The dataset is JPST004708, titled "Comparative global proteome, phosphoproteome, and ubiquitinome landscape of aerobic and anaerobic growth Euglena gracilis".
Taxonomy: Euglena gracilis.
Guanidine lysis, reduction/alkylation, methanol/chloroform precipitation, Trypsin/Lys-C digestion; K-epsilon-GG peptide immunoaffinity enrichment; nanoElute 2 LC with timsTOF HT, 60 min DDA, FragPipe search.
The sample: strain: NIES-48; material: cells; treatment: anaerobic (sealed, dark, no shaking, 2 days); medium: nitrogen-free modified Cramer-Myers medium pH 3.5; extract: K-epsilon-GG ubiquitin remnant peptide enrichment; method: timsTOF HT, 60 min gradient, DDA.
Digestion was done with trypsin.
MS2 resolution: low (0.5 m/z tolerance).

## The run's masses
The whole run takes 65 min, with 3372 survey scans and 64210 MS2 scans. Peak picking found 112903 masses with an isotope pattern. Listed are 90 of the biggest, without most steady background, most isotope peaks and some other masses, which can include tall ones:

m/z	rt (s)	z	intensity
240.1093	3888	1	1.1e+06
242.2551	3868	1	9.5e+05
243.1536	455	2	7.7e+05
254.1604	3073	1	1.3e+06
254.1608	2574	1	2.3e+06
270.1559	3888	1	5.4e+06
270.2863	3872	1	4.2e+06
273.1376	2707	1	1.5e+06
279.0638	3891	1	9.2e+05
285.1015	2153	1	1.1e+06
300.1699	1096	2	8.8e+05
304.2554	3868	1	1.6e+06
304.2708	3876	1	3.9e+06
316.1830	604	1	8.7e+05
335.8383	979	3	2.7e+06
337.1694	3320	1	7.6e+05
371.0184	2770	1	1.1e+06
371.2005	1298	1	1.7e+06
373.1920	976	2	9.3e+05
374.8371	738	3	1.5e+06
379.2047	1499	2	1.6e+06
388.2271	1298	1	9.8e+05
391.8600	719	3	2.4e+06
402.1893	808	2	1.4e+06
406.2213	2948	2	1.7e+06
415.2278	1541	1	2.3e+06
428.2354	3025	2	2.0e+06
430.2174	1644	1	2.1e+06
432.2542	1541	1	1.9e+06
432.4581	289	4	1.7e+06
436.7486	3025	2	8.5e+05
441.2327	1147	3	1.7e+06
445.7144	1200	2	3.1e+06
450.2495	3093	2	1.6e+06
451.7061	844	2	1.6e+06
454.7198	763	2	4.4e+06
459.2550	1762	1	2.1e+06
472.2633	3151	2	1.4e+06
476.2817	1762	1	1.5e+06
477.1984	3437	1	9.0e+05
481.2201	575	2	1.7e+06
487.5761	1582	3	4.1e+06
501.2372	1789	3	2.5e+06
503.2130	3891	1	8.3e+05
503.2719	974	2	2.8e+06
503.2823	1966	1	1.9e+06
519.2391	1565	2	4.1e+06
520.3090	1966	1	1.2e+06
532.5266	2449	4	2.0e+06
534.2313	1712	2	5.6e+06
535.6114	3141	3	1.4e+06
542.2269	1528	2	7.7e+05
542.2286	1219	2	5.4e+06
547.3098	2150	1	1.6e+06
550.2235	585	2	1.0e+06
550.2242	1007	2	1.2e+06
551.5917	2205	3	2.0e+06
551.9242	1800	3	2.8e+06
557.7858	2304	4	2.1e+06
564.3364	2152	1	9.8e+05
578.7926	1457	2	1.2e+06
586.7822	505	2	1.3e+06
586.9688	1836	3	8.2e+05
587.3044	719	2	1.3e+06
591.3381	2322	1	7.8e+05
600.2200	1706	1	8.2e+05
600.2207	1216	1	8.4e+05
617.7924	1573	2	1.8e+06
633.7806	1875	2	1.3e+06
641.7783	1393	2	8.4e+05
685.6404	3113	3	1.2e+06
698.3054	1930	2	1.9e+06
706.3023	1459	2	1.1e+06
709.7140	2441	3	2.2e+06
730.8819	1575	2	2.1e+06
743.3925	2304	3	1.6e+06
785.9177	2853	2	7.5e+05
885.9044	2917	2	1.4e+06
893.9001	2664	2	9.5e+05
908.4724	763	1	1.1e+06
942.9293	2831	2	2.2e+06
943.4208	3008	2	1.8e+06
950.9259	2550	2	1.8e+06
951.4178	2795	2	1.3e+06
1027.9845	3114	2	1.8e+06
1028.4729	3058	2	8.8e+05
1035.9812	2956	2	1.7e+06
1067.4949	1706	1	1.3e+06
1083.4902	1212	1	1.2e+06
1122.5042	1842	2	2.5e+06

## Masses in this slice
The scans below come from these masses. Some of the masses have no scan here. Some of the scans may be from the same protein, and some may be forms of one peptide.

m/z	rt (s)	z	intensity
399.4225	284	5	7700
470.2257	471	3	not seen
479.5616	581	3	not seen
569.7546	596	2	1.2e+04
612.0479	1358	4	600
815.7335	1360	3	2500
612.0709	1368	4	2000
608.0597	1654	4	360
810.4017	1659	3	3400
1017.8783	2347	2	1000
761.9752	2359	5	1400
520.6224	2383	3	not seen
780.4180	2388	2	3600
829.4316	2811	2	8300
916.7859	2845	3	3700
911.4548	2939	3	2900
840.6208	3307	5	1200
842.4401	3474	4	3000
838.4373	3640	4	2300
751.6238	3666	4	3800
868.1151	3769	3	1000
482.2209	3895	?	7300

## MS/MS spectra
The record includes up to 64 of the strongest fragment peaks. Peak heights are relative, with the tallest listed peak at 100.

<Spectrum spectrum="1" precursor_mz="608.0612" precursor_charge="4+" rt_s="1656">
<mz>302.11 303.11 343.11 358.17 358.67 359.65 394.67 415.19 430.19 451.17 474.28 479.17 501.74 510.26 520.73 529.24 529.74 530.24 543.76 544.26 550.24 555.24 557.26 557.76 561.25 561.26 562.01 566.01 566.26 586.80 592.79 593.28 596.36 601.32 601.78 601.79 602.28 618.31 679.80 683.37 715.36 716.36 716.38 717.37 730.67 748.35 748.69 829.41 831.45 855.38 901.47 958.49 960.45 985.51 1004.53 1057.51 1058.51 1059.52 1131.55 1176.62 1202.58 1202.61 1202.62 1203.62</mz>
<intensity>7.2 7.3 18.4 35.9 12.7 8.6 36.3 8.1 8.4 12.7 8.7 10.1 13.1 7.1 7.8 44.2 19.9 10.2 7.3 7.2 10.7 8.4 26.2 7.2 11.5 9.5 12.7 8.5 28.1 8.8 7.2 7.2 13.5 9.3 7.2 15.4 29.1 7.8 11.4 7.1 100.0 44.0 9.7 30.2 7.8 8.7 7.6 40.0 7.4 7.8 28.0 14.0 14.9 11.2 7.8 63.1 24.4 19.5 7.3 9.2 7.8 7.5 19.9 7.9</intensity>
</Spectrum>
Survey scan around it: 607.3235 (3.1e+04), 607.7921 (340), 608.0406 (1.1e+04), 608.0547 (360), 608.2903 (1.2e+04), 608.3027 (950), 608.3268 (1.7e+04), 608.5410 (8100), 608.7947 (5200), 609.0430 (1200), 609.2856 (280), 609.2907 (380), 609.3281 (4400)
Fragment matches:
ion	m/z
y4+	618.31
y5+	715.36
y6+	829.41
y6++	415.19
y7+	960.45
y8+	1057.51
y11++	679.80
y14+++	562.01
b9+	958.49
b11++	586.80
y4-NH3+	601.32
y5++ or y3-H2O+	358.17
y13+++ or y8++	529.24
y5+ M+1	716.36
y8+ M+1	1058.51
Candidate sequences:
1) VAPEDHPVLLTEAPMNPK(gg)SNR, good
From: Actin (O65204, Euglena gracilis)

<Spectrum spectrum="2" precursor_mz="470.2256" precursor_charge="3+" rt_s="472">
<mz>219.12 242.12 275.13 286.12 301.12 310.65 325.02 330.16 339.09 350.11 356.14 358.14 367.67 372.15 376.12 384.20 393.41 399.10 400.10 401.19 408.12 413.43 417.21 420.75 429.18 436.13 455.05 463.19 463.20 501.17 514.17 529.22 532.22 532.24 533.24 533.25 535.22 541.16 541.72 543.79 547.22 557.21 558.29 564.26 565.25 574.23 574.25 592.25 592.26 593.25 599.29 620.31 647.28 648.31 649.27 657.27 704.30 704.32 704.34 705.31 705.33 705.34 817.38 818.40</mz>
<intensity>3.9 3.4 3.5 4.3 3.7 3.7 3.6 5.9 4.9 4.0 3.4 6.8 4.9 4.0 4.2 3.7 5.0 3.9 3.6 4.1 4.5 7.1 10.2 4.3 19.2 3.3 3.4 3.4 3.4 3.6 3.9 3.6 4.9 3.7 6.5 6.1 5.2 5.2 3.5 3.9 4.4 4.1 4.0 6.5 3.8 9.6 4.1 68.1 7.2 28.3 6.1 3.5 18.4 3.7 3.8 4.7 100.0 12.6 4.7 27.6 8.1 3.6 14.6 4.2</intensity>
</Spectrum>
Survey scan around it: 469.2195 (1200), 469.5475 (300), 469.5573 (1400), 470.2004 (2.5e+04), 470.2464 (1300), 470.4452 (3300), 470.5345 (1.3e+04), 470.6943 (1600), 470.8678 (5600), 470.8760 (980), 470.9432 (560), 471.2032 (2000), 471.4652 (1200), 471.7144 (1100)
Fragment matches:
ion	m/z
y4+	417.21
y6+	647.28
y7+	704.30
y8+	817.38
b2+	358.14
b3+	429.18
b4+	592.25
b4-H2O+	574.23
a2+	330.16
a3+	401.19
y6+ M+1	648.31
y8+ M+1	818.40
Candidate sequences:
1) K(gg)DAYIGDDAQAK, firm
From: Actin (O65204, Euglena gracilis)

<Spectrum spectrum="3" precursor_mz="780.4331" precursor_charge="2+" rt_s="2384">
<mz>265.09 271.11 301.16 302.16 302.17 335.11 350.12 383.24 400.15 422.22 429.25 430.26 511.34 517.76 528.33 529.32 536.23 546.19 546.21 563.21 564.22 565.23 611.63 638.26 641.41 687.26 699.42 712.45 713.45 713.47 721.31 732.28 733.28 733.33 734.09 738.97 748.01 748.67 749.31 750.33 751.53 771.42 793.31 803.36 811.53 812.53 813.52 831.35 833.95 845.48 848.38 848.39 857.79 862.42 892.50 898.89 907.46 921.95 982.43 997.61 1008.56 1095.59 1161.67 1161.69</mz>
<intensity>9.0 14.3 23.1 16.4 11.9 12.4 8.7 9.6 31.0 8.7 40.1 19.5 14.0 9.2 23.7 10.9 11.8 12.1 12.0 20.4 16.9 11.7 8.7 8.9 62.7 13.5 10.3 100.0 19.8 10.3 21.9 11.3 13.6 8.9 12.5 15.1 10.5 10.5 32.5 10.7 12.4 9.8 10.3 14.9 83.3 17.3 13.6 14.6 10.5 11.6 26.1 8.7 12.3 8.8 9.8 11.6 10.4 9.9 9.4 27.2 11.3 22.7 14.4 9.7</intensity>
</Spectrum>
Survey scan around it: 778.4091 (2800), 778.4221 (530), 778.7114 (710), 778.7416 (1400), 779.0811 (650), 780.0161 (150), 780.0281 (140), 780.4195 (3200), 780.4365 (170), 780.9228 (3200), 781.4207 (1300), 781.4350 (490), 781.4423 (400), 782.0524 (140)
Fragment matches:
ion	m/z
y3+	301.16
y4+	429.25
y5+	528.33
y6+	641.41
y7+	712.45
y8+	811.53
y9+	997.61
b3+	271.11
b4+	400.15
b5+	563.21
b6+	749.31
b7+	848.38
y5-NH3+	511.34
b5-NH3+	546.19
b6-NH3+	732.28
b7-NH3+	831.35
a6+	721.31
precursor-H2O++	771.42
y5+ M+1	529.32
y7+ M+1	713.45
b6+ M+1	750.33
y8+ M+1	812.53
Candidate sequences:
1) GNVEYWVAIVKPGK, firm
From: Large ribosomal subunit protein uL16c (rpl16, P21512, Euglena gracilis)

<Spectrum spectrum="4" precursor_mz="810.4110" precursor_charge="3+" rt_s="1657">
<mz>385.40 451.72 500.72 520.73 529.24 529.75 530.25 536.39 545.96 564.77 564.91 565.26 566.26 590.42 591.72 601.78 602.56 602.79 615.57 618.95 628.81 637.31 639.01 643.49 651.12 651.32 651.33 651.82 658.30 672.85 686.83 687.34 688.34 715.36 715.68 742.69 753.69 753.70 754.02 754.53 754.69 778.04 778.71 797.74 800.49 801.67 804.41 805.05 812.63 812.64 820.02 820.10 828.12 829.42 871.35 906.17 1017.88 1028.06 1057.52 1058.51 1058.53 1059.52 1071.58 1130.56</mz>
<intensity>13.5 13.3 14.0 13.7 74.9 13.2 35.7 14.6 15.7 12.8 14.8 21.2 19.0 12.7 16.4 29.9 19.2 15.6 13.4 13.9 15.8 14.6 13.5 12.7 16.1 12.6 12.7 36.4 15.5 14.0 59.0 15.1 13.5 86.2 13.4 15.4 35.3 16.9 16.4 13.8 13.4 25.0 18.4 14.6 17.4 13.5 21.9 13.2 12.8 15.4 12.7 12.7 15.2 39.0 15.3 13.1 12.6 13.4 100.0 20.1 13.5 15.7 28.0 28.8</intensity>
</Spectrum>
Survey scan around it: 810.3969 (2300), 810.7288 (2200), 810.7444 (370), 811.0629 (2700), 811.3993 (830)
The same neutral mass as scan 1, at another charge and at about the same time. The peaks in common include scan 1's y5+, y6+ and y8+.
Fragment matches:
ion	m/z
y5+	715.36
y6+	829.42
y8+	1057.52
y19+++	753.69
b10+	1071.58
b10++	536.39
b12++	651.82
b13++	686.83
y13+++ or y8++	529.24
y8+ M+1	1058.51
Candidate sequences:
1) VAPEDHPVLLTEAPMNPK(gg)SNR, good
From: Actin (O65204, Euglena gracilis)

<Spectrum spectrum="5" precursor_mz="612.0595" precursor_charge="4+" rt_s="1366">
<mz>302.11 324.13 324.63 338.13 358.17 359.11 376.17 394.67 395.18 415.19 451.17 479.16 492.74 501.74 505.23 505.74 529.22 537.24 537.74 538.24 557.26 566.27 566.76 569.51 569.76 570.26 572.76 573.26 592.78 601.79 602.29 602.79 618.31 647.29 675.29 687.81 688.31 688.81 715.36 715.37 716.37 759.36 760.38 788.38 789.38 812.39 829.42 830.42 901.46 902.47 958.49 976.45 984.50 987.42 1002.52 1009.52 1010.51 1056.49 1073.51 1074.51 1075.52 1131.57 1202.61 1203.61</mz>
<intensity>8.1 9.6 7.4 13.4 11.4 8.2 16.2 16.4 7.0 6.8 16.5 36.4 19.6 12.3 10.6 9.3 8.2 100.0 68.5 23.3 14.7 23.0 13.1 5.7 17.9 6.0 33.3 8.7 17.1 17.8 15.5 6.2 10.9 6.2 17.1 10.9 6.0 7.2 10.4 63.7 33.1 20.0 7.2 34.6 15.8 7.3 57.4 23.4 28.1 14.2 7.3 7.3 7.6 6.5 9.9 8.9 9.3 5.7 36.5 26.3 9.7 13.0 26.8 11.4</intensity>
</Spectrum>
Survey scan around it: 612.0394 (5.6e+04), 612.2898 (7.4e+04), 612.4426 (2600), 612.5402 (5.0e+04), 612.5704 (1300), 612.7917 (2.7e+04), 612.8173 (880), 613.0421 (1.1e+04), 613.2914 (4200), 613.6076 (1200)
Against scan 1, this peptide measures about 15.99 Da heavier. The peaks in common include scan 1's y4+, y5+, y6+ and y6++. Moved by the same mass, divided by the ion's charge: scan 1's y7+ to 976.45, y8+ to 1073.51, y11++ to 687.81.
Fragment matches:
ion	m/z
y3+	376.17
y4+	618.31
y5+	715.37
y6+	829.42
y6++	415.19
y7+	976.45
y8+	1073.51
y8++	537.24
y9++	572.76
y11++	687.81
y19+++	759.36
y6-NH3+	812.39
y8-NH3+	1056.49
y3-H2O+ or y5++	358.17
y5+ M+1	716.37
y6+ M+1	830.42
y8+ M+1	1074.51
Candidate sequences:
1) VAPEDHPVLLTEAPM(ox)NPK(gg)SNR, firm
From: Actin (O65204, Euglena gracilis)

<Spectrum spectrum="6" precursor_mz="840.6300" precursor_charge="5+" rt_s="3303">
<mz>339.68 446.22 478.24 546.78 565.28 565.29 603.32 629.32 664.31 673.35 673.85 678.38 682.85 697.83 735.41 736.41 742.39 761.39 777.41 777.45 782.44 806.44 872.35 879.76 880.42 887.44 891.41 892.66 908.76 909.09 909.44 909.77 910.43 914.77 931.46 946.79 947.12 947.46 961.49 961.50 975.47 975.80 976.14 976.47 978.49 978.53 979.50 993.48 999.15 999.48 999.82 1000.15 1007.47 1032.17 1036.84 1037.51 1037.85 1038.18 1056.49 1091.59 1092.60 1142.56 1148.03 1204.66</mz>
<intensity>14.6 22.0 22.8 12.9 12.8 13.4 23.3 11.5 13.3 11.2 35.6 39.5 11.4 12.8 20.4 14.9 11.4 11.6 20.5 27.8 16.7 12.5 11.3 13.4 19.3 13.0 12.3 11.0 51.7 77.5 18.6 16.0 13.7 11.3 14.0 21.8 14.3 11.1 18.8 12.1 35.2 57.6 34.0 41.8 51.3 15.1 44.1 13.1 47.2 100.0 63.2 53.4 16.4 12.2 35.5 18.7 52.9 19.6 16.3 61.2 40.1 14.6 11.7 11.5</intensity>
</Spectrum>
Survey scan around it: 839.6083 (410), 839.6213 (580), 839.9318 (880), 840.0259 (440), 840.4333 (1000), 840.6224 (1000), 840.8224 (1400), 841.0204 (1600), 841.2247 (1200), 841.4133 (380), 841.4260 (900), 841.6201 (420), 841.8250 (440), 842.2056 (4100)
Fragment matches:
ion	m/z
y6+	678.38
y6++	339.68
y7+	735.41
y8+	806.44
y23+++	909.09
y25+++	975.80
y26+++	999.48
y27+++	1036.84
b4+	478.24
b5+	664.31
b6+	777.45
b8+	891.41
b8++	446.22
b9+	978.49
b10+	1091.59
b11+	1204.66
b10+ M+1	1092.60
Candidate sequences:
1) KYSVWIGGSILASLSTFQSM(ox)WIKKEEYDEAGPGIVHR, good
From: Actin (O65204, Euglena gracilis)

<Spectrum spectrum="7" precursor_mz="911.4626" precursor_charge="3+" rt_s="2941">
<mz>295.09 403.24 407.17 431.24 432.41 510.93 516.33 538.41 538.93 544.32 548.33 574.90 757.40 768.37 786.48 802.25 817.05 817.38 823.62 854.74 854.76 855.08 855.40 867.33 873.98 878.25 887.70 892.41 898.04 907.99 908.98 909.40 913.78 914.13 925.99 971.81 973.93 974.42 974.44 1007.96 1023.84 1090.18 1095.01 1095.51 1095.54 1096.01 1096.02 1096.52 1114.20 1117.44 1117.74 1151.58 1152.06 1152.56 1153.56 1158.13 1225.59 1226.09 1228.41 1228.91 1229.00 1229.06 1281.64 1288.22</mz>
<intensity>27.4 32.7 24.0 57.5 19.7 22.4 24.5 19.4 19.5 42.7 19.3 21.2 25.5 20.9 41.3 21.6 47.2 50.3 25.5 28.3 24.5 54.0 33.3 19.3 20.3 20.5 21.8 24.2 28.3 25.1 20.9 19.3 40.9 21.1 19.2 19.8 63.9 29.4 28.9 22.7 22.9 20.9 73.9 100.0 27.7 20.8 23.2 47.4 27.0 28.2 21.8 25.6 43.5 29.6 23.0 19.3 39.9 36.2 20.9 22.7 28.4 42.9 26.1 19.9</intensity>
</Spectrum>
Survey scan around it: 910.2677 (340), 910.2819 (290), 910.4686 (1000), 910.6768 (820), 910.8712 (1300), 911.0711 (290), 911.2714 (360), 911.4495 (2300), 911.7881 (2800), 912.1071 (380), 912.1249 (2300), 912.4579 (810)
Fragment matches:
ion	m/z
y3+	407.17
y15++	892.41
y16++	973.93
y17++	1095.51
y18++	1152.06
y19++	1225.59
y19+++	817.38
y20++	1281.64
y20+++	855.08
b4+	431.24
b5+	544.32
b6+	786.48
b20++	1229.06
a5+	516.33
b6-H2O+ or y18+++	768.37
b4+ M+1	432.41
Candidate sequences:
1) GILFIK(gg)YPIEHGIVTNWDDMEK, good
From: Actin (O65204, Euglena gracilis)

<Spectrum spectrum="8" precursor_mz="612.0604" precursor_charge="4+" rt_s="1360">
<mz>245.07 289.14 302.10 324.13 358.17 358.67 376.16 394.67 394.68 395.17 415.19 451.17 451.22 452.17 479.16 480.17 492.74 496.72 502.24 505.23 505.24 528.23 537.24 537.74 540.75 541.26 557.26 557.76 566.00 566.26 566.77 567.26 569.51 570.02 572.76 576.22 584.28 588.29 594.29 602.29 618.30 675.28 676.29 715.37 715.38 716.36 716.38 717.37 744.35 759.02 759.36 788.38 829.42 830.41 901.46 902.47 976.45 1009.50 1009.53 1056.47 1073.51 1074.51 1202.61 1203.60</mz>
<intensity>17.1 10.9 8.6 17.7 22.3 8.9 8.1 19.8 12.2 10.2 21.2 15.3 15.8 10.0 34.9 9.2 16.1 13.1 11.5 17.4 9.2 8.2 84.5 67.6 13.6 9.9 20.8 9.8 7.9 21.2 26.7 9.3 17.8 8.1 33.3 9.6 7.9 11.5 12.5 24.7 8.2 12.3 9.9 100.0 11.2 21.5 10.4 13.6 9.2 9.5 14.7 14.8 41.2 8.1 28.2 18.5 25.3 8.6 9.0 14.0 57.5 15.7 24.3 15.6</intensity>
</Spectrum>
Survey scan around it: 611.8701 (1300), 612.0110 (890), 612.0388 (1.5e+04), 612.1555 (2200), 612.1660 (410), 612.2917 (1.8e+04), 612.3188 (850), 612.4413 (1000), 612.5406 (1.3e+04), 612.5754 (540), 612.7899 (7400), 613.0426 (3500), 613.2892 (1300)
The same precursor as scan 5 and at about the same time. The peaks in common include scan 5's y4+, y5+, y6+, y7+, y8+, y8++, y9++ and y19+++.
Fragment matches:
ion	m/z
y2+	289.14
y3+	376.16
y4+	618.30
y5+	715.37
y6+	829.42
y7+	976.45
y8+	1073.51
y8++	537.24
y9++	572.76
y12++	744.35
y12+++	496.72
y19+++	759.36
y8-NH3+	1056.47
y3-H2O+ or y5++	358.17
y6+ M+1	830.41
y8+ M+1	1074.51
Candidate sequences:
1) VAPEDHPVLLTEAPM(ox)NPK(gg)SNR, firm
From: Actin (O65204, Euglena gracilis)

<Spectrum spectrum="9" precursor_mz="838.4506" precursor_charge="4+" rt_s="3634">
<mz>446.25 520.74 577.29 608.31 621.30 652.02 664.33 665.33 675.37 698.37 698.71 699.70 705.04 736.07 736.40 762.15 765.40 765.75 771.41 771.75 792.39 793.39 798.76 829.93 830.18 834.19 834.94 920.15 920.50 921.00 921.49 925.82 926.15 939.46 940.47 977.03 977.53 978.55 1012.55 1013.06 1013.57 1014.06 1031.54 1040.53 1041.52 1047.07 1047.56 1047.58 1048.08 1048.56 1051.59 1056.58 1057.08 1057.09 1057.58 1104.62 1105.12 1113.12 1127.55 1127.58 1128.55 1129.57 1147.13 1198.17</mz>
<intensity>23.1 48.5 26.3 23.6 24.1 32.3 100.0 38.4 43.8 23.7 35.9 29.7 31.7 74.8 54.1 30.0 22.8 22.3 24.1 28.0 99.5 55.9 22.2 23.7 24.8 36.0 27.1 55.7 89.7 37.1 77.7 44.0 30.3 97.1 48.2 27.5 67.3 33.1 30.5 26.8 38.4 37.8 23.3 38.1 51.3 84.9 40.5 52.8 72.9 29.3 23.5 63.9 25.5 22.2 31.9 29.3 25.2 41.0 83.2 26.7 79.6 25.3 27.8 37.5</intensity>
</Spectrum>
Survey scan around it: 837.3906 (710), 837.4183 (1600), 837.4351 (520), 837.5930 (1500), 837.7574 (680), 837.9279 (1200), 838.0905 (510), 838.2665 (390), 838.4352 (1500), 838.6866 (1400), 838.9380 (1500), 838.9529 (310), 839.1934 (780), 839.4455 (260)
Fragment matches:
ion	m/z
y3+	446.25
y4+	577.29
y5+	664.33
y6+	792.39
y7+	939.46
y9+	1127.55
y28+++	1051.59
b17++	920.50
b18++	977.53
b19++	1012.55
b20++	1056.58
b22+++	771.41
b9++ or y8++	520.74
y8+ or b9+	1040.53
b22-H2O++ or y21-H2O++	1147.13
precursor-H2O++++	834.19
y5+ M+1	665.33
y6+ M+1	793.39
y7+ M+1	940.47
Candidate sequences:
1) VVAPPERKYSVWIGGSILASLSTFQSMWIK, firm
From: Actin (O65204, Euglena gracilis)

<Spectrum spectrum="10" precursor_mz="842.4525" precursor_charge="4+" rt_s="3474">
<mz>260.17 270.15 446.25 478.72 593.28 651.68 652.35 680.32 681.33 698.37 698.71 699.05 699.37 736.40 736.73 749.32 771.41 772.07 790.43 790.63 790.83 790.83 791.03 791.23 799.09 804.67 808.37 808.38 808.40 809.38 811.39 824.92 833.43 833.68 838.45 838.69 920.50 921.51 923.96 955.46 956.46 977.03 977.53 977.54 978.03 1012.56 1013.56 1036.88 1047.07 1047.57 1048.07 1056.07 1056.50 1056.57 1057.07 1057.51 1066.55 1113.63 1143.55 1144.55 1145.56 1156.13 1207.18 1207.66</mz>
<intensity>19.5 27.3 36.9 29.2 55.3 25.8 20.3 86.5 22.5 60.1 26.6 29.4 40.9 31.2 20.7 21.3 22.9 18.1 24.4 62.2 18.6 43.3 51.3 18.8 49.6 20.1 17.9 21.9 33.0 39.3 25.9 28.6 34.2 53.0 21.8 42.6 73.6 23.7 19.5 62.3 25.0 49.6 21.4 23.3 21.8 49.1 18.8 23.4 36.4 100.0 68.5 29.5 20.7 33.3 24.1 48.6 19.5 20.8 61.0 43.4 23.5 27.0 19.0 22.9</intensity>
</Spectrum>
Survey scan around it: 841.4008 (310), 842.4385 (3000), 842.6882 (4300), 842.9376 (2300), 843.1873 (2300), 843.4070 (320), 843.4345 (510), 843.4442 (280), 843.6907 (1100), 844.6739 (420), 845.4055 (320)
Relative to scan 9, the neutral mass is about 16.01 Da heavier. Shared peaks include scan 9's b17++, b18++, b19++, b22+++ and y3+. Moved by the same mass: that scan's y5+ to 680.32, y6+ to 808.40, y7+ to 955.46, y9+ to 1143.55.
Fragment matches:
ion	m/z
y2+	260.17
y3+	446.25
y5+	680.32
y6+	808.40
y7+	955.46
y8+	1056.57
y9+	1143.55
b3+	270.15
b7+	749.32
b17++	920.50
b18++	977.03
b19++	1012.56
b20++	1056.07
b22++	1156.13
b22+++	771.41
y6-H2O+	790.43
b15-H2O++	811.39
b20-H2O++	1047.07
y4+ or b6+	593.28
y5+ M+1	681.33
y7+ M+1	956.46
y9+ M+1	1144.55
Candidate sequences:
1) VVAPPERKYSVWIGGSILASLSTFQSM(ox)WIK, firm
From: Actin (O65204, Euglena gracilis)

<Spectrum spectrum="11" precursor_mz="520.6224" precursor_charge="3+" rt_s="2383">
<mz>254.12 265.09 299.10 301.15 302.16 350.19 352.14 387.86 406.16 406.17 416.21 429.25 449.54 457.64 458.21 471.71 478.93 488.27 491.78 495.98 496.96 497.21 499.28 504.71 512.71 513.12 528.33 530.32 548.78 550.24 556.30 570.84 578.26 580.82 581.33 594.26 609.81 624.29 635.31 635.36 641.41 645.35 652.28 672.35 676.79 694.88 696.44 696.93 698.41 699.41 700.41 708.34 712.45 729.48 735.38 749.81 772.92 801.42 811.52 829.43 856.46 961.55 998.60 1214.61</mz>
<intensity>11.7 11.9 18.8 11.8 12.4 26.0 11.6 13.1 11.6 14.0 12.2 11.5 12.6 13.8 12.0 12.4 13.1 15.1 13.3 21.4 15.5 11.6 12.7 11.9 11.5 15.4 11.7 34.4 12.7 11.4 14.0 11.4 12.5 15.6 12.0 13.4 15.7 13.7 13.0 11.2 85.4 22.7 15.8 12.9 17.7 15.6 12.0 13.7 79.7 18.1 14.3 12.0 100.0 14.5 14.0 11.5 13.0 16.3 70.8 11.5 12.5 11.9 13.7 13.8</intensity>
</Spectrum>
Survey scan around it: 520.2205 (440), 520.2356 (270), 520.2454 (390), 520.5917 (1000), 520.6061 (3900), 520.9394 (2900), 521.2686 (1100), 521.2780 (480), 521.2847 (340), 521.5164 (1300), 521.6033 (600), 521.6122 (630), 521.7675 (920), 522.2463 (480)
Same neutral mass as scan 3, in a different charge state and at about the same time. The peaks in common include that scan's y3+, y4+, y5+, y6+, y7+ and y8+.
Fragment matches:
ion	m/z
y3+	301.15
y4+	429.25
y5+	528.33
y6+	641.41
y7+	712.45
y8+	811.52
y8++	406.17
y9++	499.28
y10++	580.82
y11++	645.35
y12++	694.88
b3-NH3+	254.12
b13-H2O++	698.41
Candidate sequences:
1) GNVEYWVAIVKPGK, firm
From: Large ribosomal subunit protein uL16c (rpl16, P21512, Euglena gracilis)

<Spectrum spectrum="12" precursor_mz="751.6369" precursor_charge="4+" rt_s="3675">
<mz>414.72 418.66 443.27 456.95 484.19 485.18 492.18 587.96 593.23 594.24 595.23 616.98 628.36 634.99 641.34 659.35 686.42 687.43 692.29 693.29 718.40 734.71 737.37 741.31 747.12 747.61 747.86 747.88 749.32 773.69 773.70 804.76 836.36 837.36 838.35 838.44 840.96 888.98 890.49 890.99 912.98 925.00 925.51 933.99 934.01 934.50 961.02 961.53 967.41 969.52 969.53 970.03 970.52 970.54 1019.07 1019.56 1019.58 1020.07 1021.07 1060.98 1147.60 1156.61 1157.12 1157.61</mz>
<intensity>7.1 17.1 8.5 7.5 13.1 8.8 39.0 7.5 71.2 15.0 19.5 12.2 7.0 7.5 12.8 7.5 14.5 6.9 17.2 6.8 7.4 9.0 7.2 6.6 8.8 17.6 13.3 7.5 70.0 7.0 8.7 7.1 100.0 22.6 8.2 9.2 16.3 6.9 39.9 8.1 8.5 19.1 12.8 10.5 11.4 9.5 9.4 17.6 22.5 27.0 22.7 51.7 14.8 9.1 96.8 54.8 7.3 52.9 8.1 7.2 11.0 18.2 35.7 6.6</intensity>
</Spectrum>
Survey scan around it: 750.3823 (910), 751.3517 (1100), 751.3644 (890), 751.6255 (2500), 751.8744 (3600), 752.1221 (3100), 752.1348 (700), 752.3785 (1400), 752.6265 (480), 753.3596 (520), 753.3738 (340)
Fragment matches: none
Candidate sequences: unknown

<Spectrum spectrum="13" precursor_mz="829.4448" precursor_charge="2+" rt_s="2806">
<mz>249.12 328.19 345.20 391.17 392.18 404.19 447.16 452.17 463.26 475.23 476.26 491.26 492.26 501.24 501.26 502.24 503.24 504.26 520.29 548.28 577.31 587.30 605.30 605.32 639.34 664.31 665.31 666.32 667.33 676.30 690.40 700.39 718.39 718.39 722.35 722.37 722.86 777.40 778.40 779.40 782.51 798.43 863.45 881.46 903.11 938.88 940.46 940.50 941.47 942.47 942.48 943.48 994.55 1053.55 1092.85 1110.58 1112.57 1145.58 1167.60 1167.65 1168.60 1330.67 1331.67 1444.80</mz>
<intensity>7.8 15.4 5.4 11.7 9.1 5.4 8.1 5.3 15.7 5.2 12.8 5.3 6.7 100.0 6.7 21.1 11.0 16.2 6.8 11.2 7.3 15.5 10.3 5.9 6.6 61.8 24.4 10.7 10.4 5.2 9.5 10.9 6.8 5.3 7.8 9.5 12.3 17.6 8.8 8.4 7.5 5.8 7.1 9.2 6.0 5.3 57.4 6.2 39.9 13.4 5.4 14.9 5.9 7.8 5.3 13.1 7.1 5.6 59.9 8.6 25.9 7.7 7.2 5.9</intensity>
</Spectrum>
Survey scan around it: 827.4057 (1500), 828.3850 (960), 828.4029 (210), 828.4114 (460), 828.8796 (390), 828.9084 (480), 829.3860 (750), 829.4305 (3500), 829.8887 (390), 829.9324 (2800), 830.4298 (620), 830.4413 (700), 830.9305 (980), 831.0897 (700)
Fragment matches:
ion	m/z
y4+	404.19
y5+	501.24
y6+	664.31
y7+	777.40
y8+	940.46
y9+	1053.55
y10+	1110.58
y11+	1167.60
y12+	1330.67
y13++	722.86
b3+	328.19
b4+	491.26
b5+	548.28
b6+	605.30
b7+	718.39
b8+	881.46
b9+	994.55
b6-H2O+	587.30
b7-H2O+	700.39
b8-H2O+	863.45
a4+	463.26
a5+	520.29
a6+	577.31
a7+	690.40
y6+ M+1	665.31
y7+ M+1	778.40
y12+ M+1	1331.67
Candidate sequences:
1) TILYGGIYLYPADAK, firm
From: Fructose-1,6-bisphosphatase, cytosolic (EgFBPaseIII, A0A0U4MTX7, Euglena gracilis)

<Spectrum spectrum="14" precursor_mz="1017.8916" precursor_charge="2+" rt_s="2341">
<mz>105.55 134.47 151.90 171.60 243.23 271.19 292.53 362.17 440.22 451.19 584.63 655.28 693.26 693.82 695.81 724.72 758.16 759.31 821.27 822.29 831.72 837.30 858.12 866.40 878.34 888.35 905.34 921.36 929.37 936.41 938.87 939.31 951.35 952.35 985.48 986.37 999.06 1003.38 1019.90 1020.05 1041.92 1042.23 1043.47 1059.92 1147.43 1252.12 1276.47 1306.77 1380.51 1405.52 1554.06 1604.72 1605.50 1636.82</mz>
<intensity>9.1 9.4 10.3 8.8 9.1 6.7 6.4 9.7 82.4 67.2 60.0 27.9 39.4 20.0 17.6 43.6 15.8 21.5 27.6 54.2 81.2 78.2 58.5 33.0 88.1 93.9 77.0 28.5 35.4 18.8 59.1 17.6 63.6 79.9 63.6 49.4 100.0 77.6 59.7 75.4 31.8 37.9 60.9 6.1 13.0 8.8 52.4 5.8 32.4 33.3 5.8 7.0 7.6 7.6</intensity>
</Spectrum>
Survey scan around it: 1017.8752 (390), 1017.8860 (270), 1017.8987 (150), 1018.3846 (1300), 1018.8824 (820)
Fragment matches:
ion	m/z
y4+	451.19
y6+	655.28
y10+	1147.43
y11+	1276.47
y12+	1405.52
b5+	759.31
b6+	888.35
b7+	1003.38
b10+	1380.51
b13++	821.27
b15++	951.35
b7-H2O+	985.48
b7-H2O+ M+1	986.37
Candidate sequences:
1) K(gg)EEEEEDDDM(ox)GFGLFD, firm
From: 60S large subunit ribosomal protein P1 (A0A7L5NT36, Euglena gracilis)

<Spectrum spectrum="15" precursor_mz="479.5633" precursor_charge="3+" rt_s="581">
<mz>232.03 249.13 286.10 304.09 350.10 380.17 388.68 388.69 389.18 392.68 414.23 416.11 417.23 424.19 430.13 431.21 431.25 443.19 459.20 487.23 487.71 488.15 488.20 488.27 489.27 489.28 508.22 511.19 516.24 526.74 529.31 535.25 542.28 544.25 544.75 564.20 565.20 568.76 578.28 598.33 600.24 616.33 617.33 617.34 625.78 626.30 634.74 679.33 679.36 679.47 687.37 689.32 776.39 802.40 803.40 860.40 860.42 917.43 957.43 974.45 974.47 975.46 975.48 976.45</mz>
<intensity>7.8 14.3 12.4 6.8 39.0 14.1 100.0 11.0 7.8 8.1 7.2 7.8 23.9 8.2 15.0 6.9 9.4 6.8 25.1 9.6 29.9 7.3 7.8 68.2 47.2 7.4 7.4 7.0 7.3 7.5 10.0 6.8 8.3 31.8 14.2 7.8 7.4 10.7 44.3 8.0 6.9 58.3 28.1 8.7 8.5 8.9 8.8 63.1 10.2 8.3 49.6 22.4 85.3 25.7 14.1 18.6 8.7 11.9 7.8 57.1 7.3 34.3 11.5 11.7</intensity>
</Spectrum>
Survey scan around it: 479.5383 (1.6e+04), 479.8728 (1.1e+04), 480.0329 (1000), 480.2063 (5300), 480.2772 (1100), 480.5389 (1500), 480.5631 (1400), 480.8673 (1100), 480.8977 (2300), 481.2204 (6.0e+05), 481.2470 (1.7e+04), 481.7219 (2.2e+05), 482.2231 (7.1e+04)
Fragment matches:
ion	m/z
y2+	417.23
y3+	488.27
y4+	616.33
y5+	687.37
y6+	802.40
y7+	917.43
y7++	459.20
y8+	974.45
y8++	487.71
y9++	544.25
y10++	626.30
b3+	350.10
y4-H2O+	598.33
y6-H2O++	392.68
y8-NH3+	957.43
y9-H2O++	535.25
y4+ M+1	617.33
y6+ M+1	803.40
Candidate sequences:
1) DAYIGDDAQAK(gg)R, firm
From: Actin (O65204, Euglena gracilis)

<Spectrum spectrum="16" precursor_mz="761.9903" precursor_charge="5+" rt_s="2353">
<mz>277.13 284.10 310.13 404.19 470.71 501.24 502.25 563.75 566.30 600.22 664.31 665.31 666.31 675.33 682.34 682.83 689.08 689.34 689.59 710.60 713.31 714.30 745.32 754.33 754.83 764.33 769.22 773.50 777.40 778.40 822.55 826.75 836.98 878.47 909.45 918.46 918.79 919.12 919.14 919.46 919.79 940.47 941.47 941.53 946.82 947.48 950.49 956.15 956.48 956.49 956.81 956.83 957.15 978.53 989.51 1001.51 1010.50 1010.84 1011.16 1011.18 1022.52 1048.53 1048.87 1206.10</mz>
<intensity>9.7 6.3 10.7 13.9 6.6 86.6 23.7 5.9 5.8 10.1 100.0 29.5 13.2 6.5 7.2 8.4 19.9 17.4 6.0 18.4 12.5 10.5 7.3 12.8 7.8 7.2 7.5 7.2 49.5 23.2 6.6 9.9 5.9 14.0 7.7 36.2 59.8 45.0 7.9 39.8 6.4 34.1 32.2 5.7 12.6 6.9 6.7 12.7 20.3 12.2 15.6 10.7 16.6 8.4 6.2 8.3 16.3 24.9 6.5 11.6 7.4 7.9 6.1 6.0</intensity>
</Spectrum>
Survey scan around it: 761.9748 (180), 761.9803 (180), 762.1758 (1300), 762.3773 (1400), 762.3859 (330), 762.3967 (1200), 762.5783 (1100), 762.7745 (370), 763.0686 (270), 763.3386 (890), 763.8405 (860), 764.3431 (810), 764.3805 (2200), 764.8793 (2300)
Against scan 13, this peptide measures about 2148.04 Da heavier. The peaks in common include that scan's y4+, y5+, y6+, y7+ and y8+.
Fragment matches:
ion	m/z
y4+	404.19
y5+	501.24
y6+	664.31
y7+	777.40
y8+	940.47
y8++	470.71
b7+	675.33
b26+++	918.79
b27+++	956.48
b28+++	1010.84
b10-NH3+	1048.53
b18-H2O++	919.46
y5+ M+1	502.25
y6+ M+1	665.31
y7+ M+1	778.40
Candidate sequences:
1) AGSKPYAARYVGSM(ox)VSDVHRTILYGGIYLYPADAK, good
From: Fructose-1,6-bisphosphatase, cytosolic (EgFBPaseIII, A0A0U4MTX7, Euglena gracilis)

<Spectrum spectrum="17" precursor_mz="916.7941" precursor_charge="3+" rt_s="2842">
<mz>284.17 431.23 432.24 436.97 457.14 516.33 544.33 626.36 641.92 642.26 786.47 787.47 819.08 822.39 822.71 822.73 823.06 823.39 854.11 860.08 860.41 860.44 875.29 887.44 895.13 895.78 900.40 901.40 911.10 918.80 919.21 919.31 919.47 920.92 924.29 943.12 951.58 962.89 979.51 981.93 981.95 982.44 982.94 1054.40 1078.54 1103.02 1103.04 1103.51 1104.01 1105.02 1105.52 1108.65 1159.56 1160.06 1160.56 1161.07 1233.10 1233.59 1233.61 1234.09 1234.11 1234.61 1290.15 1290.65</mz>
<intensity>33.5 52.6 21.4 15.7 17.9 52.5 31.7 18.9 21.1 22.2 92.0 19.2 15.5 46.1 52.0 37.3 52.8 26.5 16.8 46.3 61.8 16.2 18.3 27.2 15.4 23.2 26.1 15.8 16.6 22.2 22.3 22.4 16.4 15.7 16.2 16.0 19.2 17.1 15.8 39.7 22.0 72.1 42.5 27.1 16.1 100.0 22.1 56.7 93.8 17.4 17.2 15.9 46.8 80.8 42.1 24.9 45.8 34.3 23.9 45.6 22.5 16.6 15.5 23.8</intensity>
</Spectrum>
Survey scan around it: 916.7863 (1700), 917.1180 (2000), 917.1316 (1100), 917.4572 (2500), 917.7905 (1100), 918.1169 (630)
Relative to scan 7, this peptide measures about 15.99 Da heavier. Recurring here: that scan's b4+, b5+ and b6+. Moved by the same mass, divided by the ion's charge: that scan's y15++ to 900.40, y17++ to 1103.02, y18++ to 1160.06, y19++ to 1233.10, y19+++ to 822.71.
Fragment matches:
ion	m/z
y8+	1054.40
y15++	900.40
y16++	982.44
y17++	1103.02
y18++	1160.06
y19++	1233.10
y19+++	822.71
y20+++	860.41
b3+	284.17
b4+	431.23
b5+	544.33
b6+	786.47
precursor-H2O+++	911.10
b4+ M+1	432.24
b6+ M+1	787.47
Candidate sequences:
1) GILFIK(gg)YPIEHGIVTNWDDM(ox)EK, good
From: Actin (O65204, Euglena gracilis)

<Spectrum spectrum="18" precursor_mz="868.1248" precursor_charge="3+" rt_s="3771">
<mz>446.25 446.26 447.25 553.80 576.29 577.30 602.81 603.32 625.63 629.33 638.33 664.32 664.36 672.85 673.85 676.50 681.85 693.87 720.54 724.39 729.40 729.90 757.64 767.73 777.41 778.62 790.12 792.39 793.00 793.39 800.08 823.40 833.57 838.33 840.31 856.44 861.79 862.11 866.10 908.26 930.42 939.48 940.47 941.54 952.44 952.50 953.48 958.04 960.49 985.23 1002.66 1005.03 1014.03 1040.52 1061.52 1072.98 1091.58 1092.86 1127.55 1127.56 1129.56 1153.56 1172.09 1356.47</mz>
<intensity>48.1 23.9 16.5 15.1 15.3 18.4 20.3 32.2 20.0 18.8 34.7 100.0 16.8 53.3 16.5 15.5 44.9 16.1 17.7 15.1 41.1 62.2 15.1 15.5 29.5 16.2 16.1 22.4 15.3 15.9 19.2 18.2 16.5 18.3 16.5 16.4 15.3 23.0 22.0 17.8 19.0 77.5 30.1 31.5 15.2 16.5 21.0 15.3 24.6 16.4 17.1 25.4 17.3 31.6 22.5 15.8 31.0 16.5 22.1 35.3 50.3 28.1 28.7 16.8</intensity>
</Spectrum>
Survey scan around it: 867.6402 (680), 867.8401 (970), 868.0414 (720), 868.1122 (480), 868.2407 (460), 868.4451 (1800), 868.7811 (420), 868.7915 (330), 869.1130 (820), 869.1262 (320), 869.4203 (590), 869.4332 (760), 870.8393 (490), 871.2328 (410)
Against scan 9, this peptide measures about 748.42 Da lighter. The peaks in common include that scan's y3+, y4+, y6+, y7+ and y9+. Shifted by that mass, divided by the ion's charge: scan 9's b18++ to 603.32 (b11++ here), b19++ to 638.33 (b12++ here).
Fragment matches:
ion	m/z
y3+	446.25
y4+	577.30
y6+	792.39
y7+	939.48
y8+	1040.52
y9+	1127.56
y15++	856.44
b6+	777.41
b10+	1091.58
b11++	603.32
b12++	638.33
b13++	681.85
b19++	1014.03
b21++	1172.09
b9-H2O+	960.49
b12-H2O++	629.33
b13-H2O++	672.85
b14-H2O++	729.40
b16-H2O++	823.40
y5+ or b5+	664.32
precursor-H2O+++	862.11
y7+ M+1	940.47
Candidate sequences:
1) KYSVWIGGSILASLSTFQSMWIK, firm
From: Actin (O65204, Euglena gracilis)

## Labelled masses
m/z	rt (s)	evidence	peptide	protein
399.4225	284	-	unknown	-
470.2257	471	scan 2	K(gg)DAYIGDDAQAK	Actin (O65204)
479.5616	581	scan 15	DAYIGDDAQAK(gg)R	Actin (O65204)
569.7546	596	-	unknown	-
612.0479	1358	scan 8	VAPEDHPVLLTEAPM(ox)NPK(gg)SNR	Actin (O65204)
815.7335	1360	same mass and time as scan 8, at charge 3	VAPEDHPVLLTEAPM(ox)NPK(gg)SNR	Actin (O65204)
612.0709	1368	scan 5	VAPEDHPVLLTEAPM(ox)NPK(gg)SNR	Actin (O65204)
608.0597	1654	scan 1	VAPEDHPVLLTEAPMNPK(gg)SNR	Actin (O65204)
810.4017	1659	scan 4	VAPEDHPVLLTEAPMNPK(gg)SNR	Actin (O65204)
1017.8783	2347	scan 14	K(gg)EEEEEDDDM(ox)GFGLFD	60S large subunit ribosomal protein P1 (A0A7L5NT36)
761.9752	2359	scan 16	AGSKPYAARYVGSM(ox)VSDVHRTILYGGIYLYPADAK	EgFBPaseIII
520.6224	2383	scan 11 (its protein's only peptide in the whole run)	GNVEYWVAIVKPGK	rpl16 (rests on one peptide)
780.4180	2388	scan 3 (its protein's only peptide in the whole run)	GNVEYWVAIVKPGK	rpl16 (rests on one peptide)
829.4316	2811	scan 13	TILYGGIYLYPADAK	EgFBPaseIII
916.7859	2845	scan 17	GILFIK(gg)YPIEHGIVTNWDDM(ox)EK	Actin (O65204)
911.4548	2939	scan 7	GILFIK(gg)YPIEHGIVTNWDDMEK	Actin (O65204)
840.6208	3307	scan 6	KYSVWIGGSILASLSTFQSM(ox)WIKKEEYDEAGPGIVHR	Actin (O65204)
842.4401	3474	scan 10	VVAPPERKYSVWIGGSILASLSTFQSM(ox)WIK	Actin (O65204)
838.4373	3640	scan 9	VVAPPERKYSVWIGGSILASLSTFQSMWIK	Actin (O65204)
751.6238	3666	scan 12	unknown	-
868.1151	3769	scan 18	KYSVWIGGSILASLSTFQSMWIK	Actin (O65204)
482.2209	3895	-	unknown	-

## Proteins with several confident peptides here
- Scans 1, 2, 4, 5, 6, 7, 8, 9, 10, 15, 17 and 18: 7 peptides of Actin (O65204, Euglena gracilis). These scans cover residues 52-86, 98-118 and 331-374 of its 377 residues.
- Scans 13 and 16: 2 peptides of Fructose-1,6-bisphosphatase, cytosolic (EgFBPaseIII, A0A0U4MTX7, Euglena gracilis). These scans cover residues 374-408 of its 482 residues.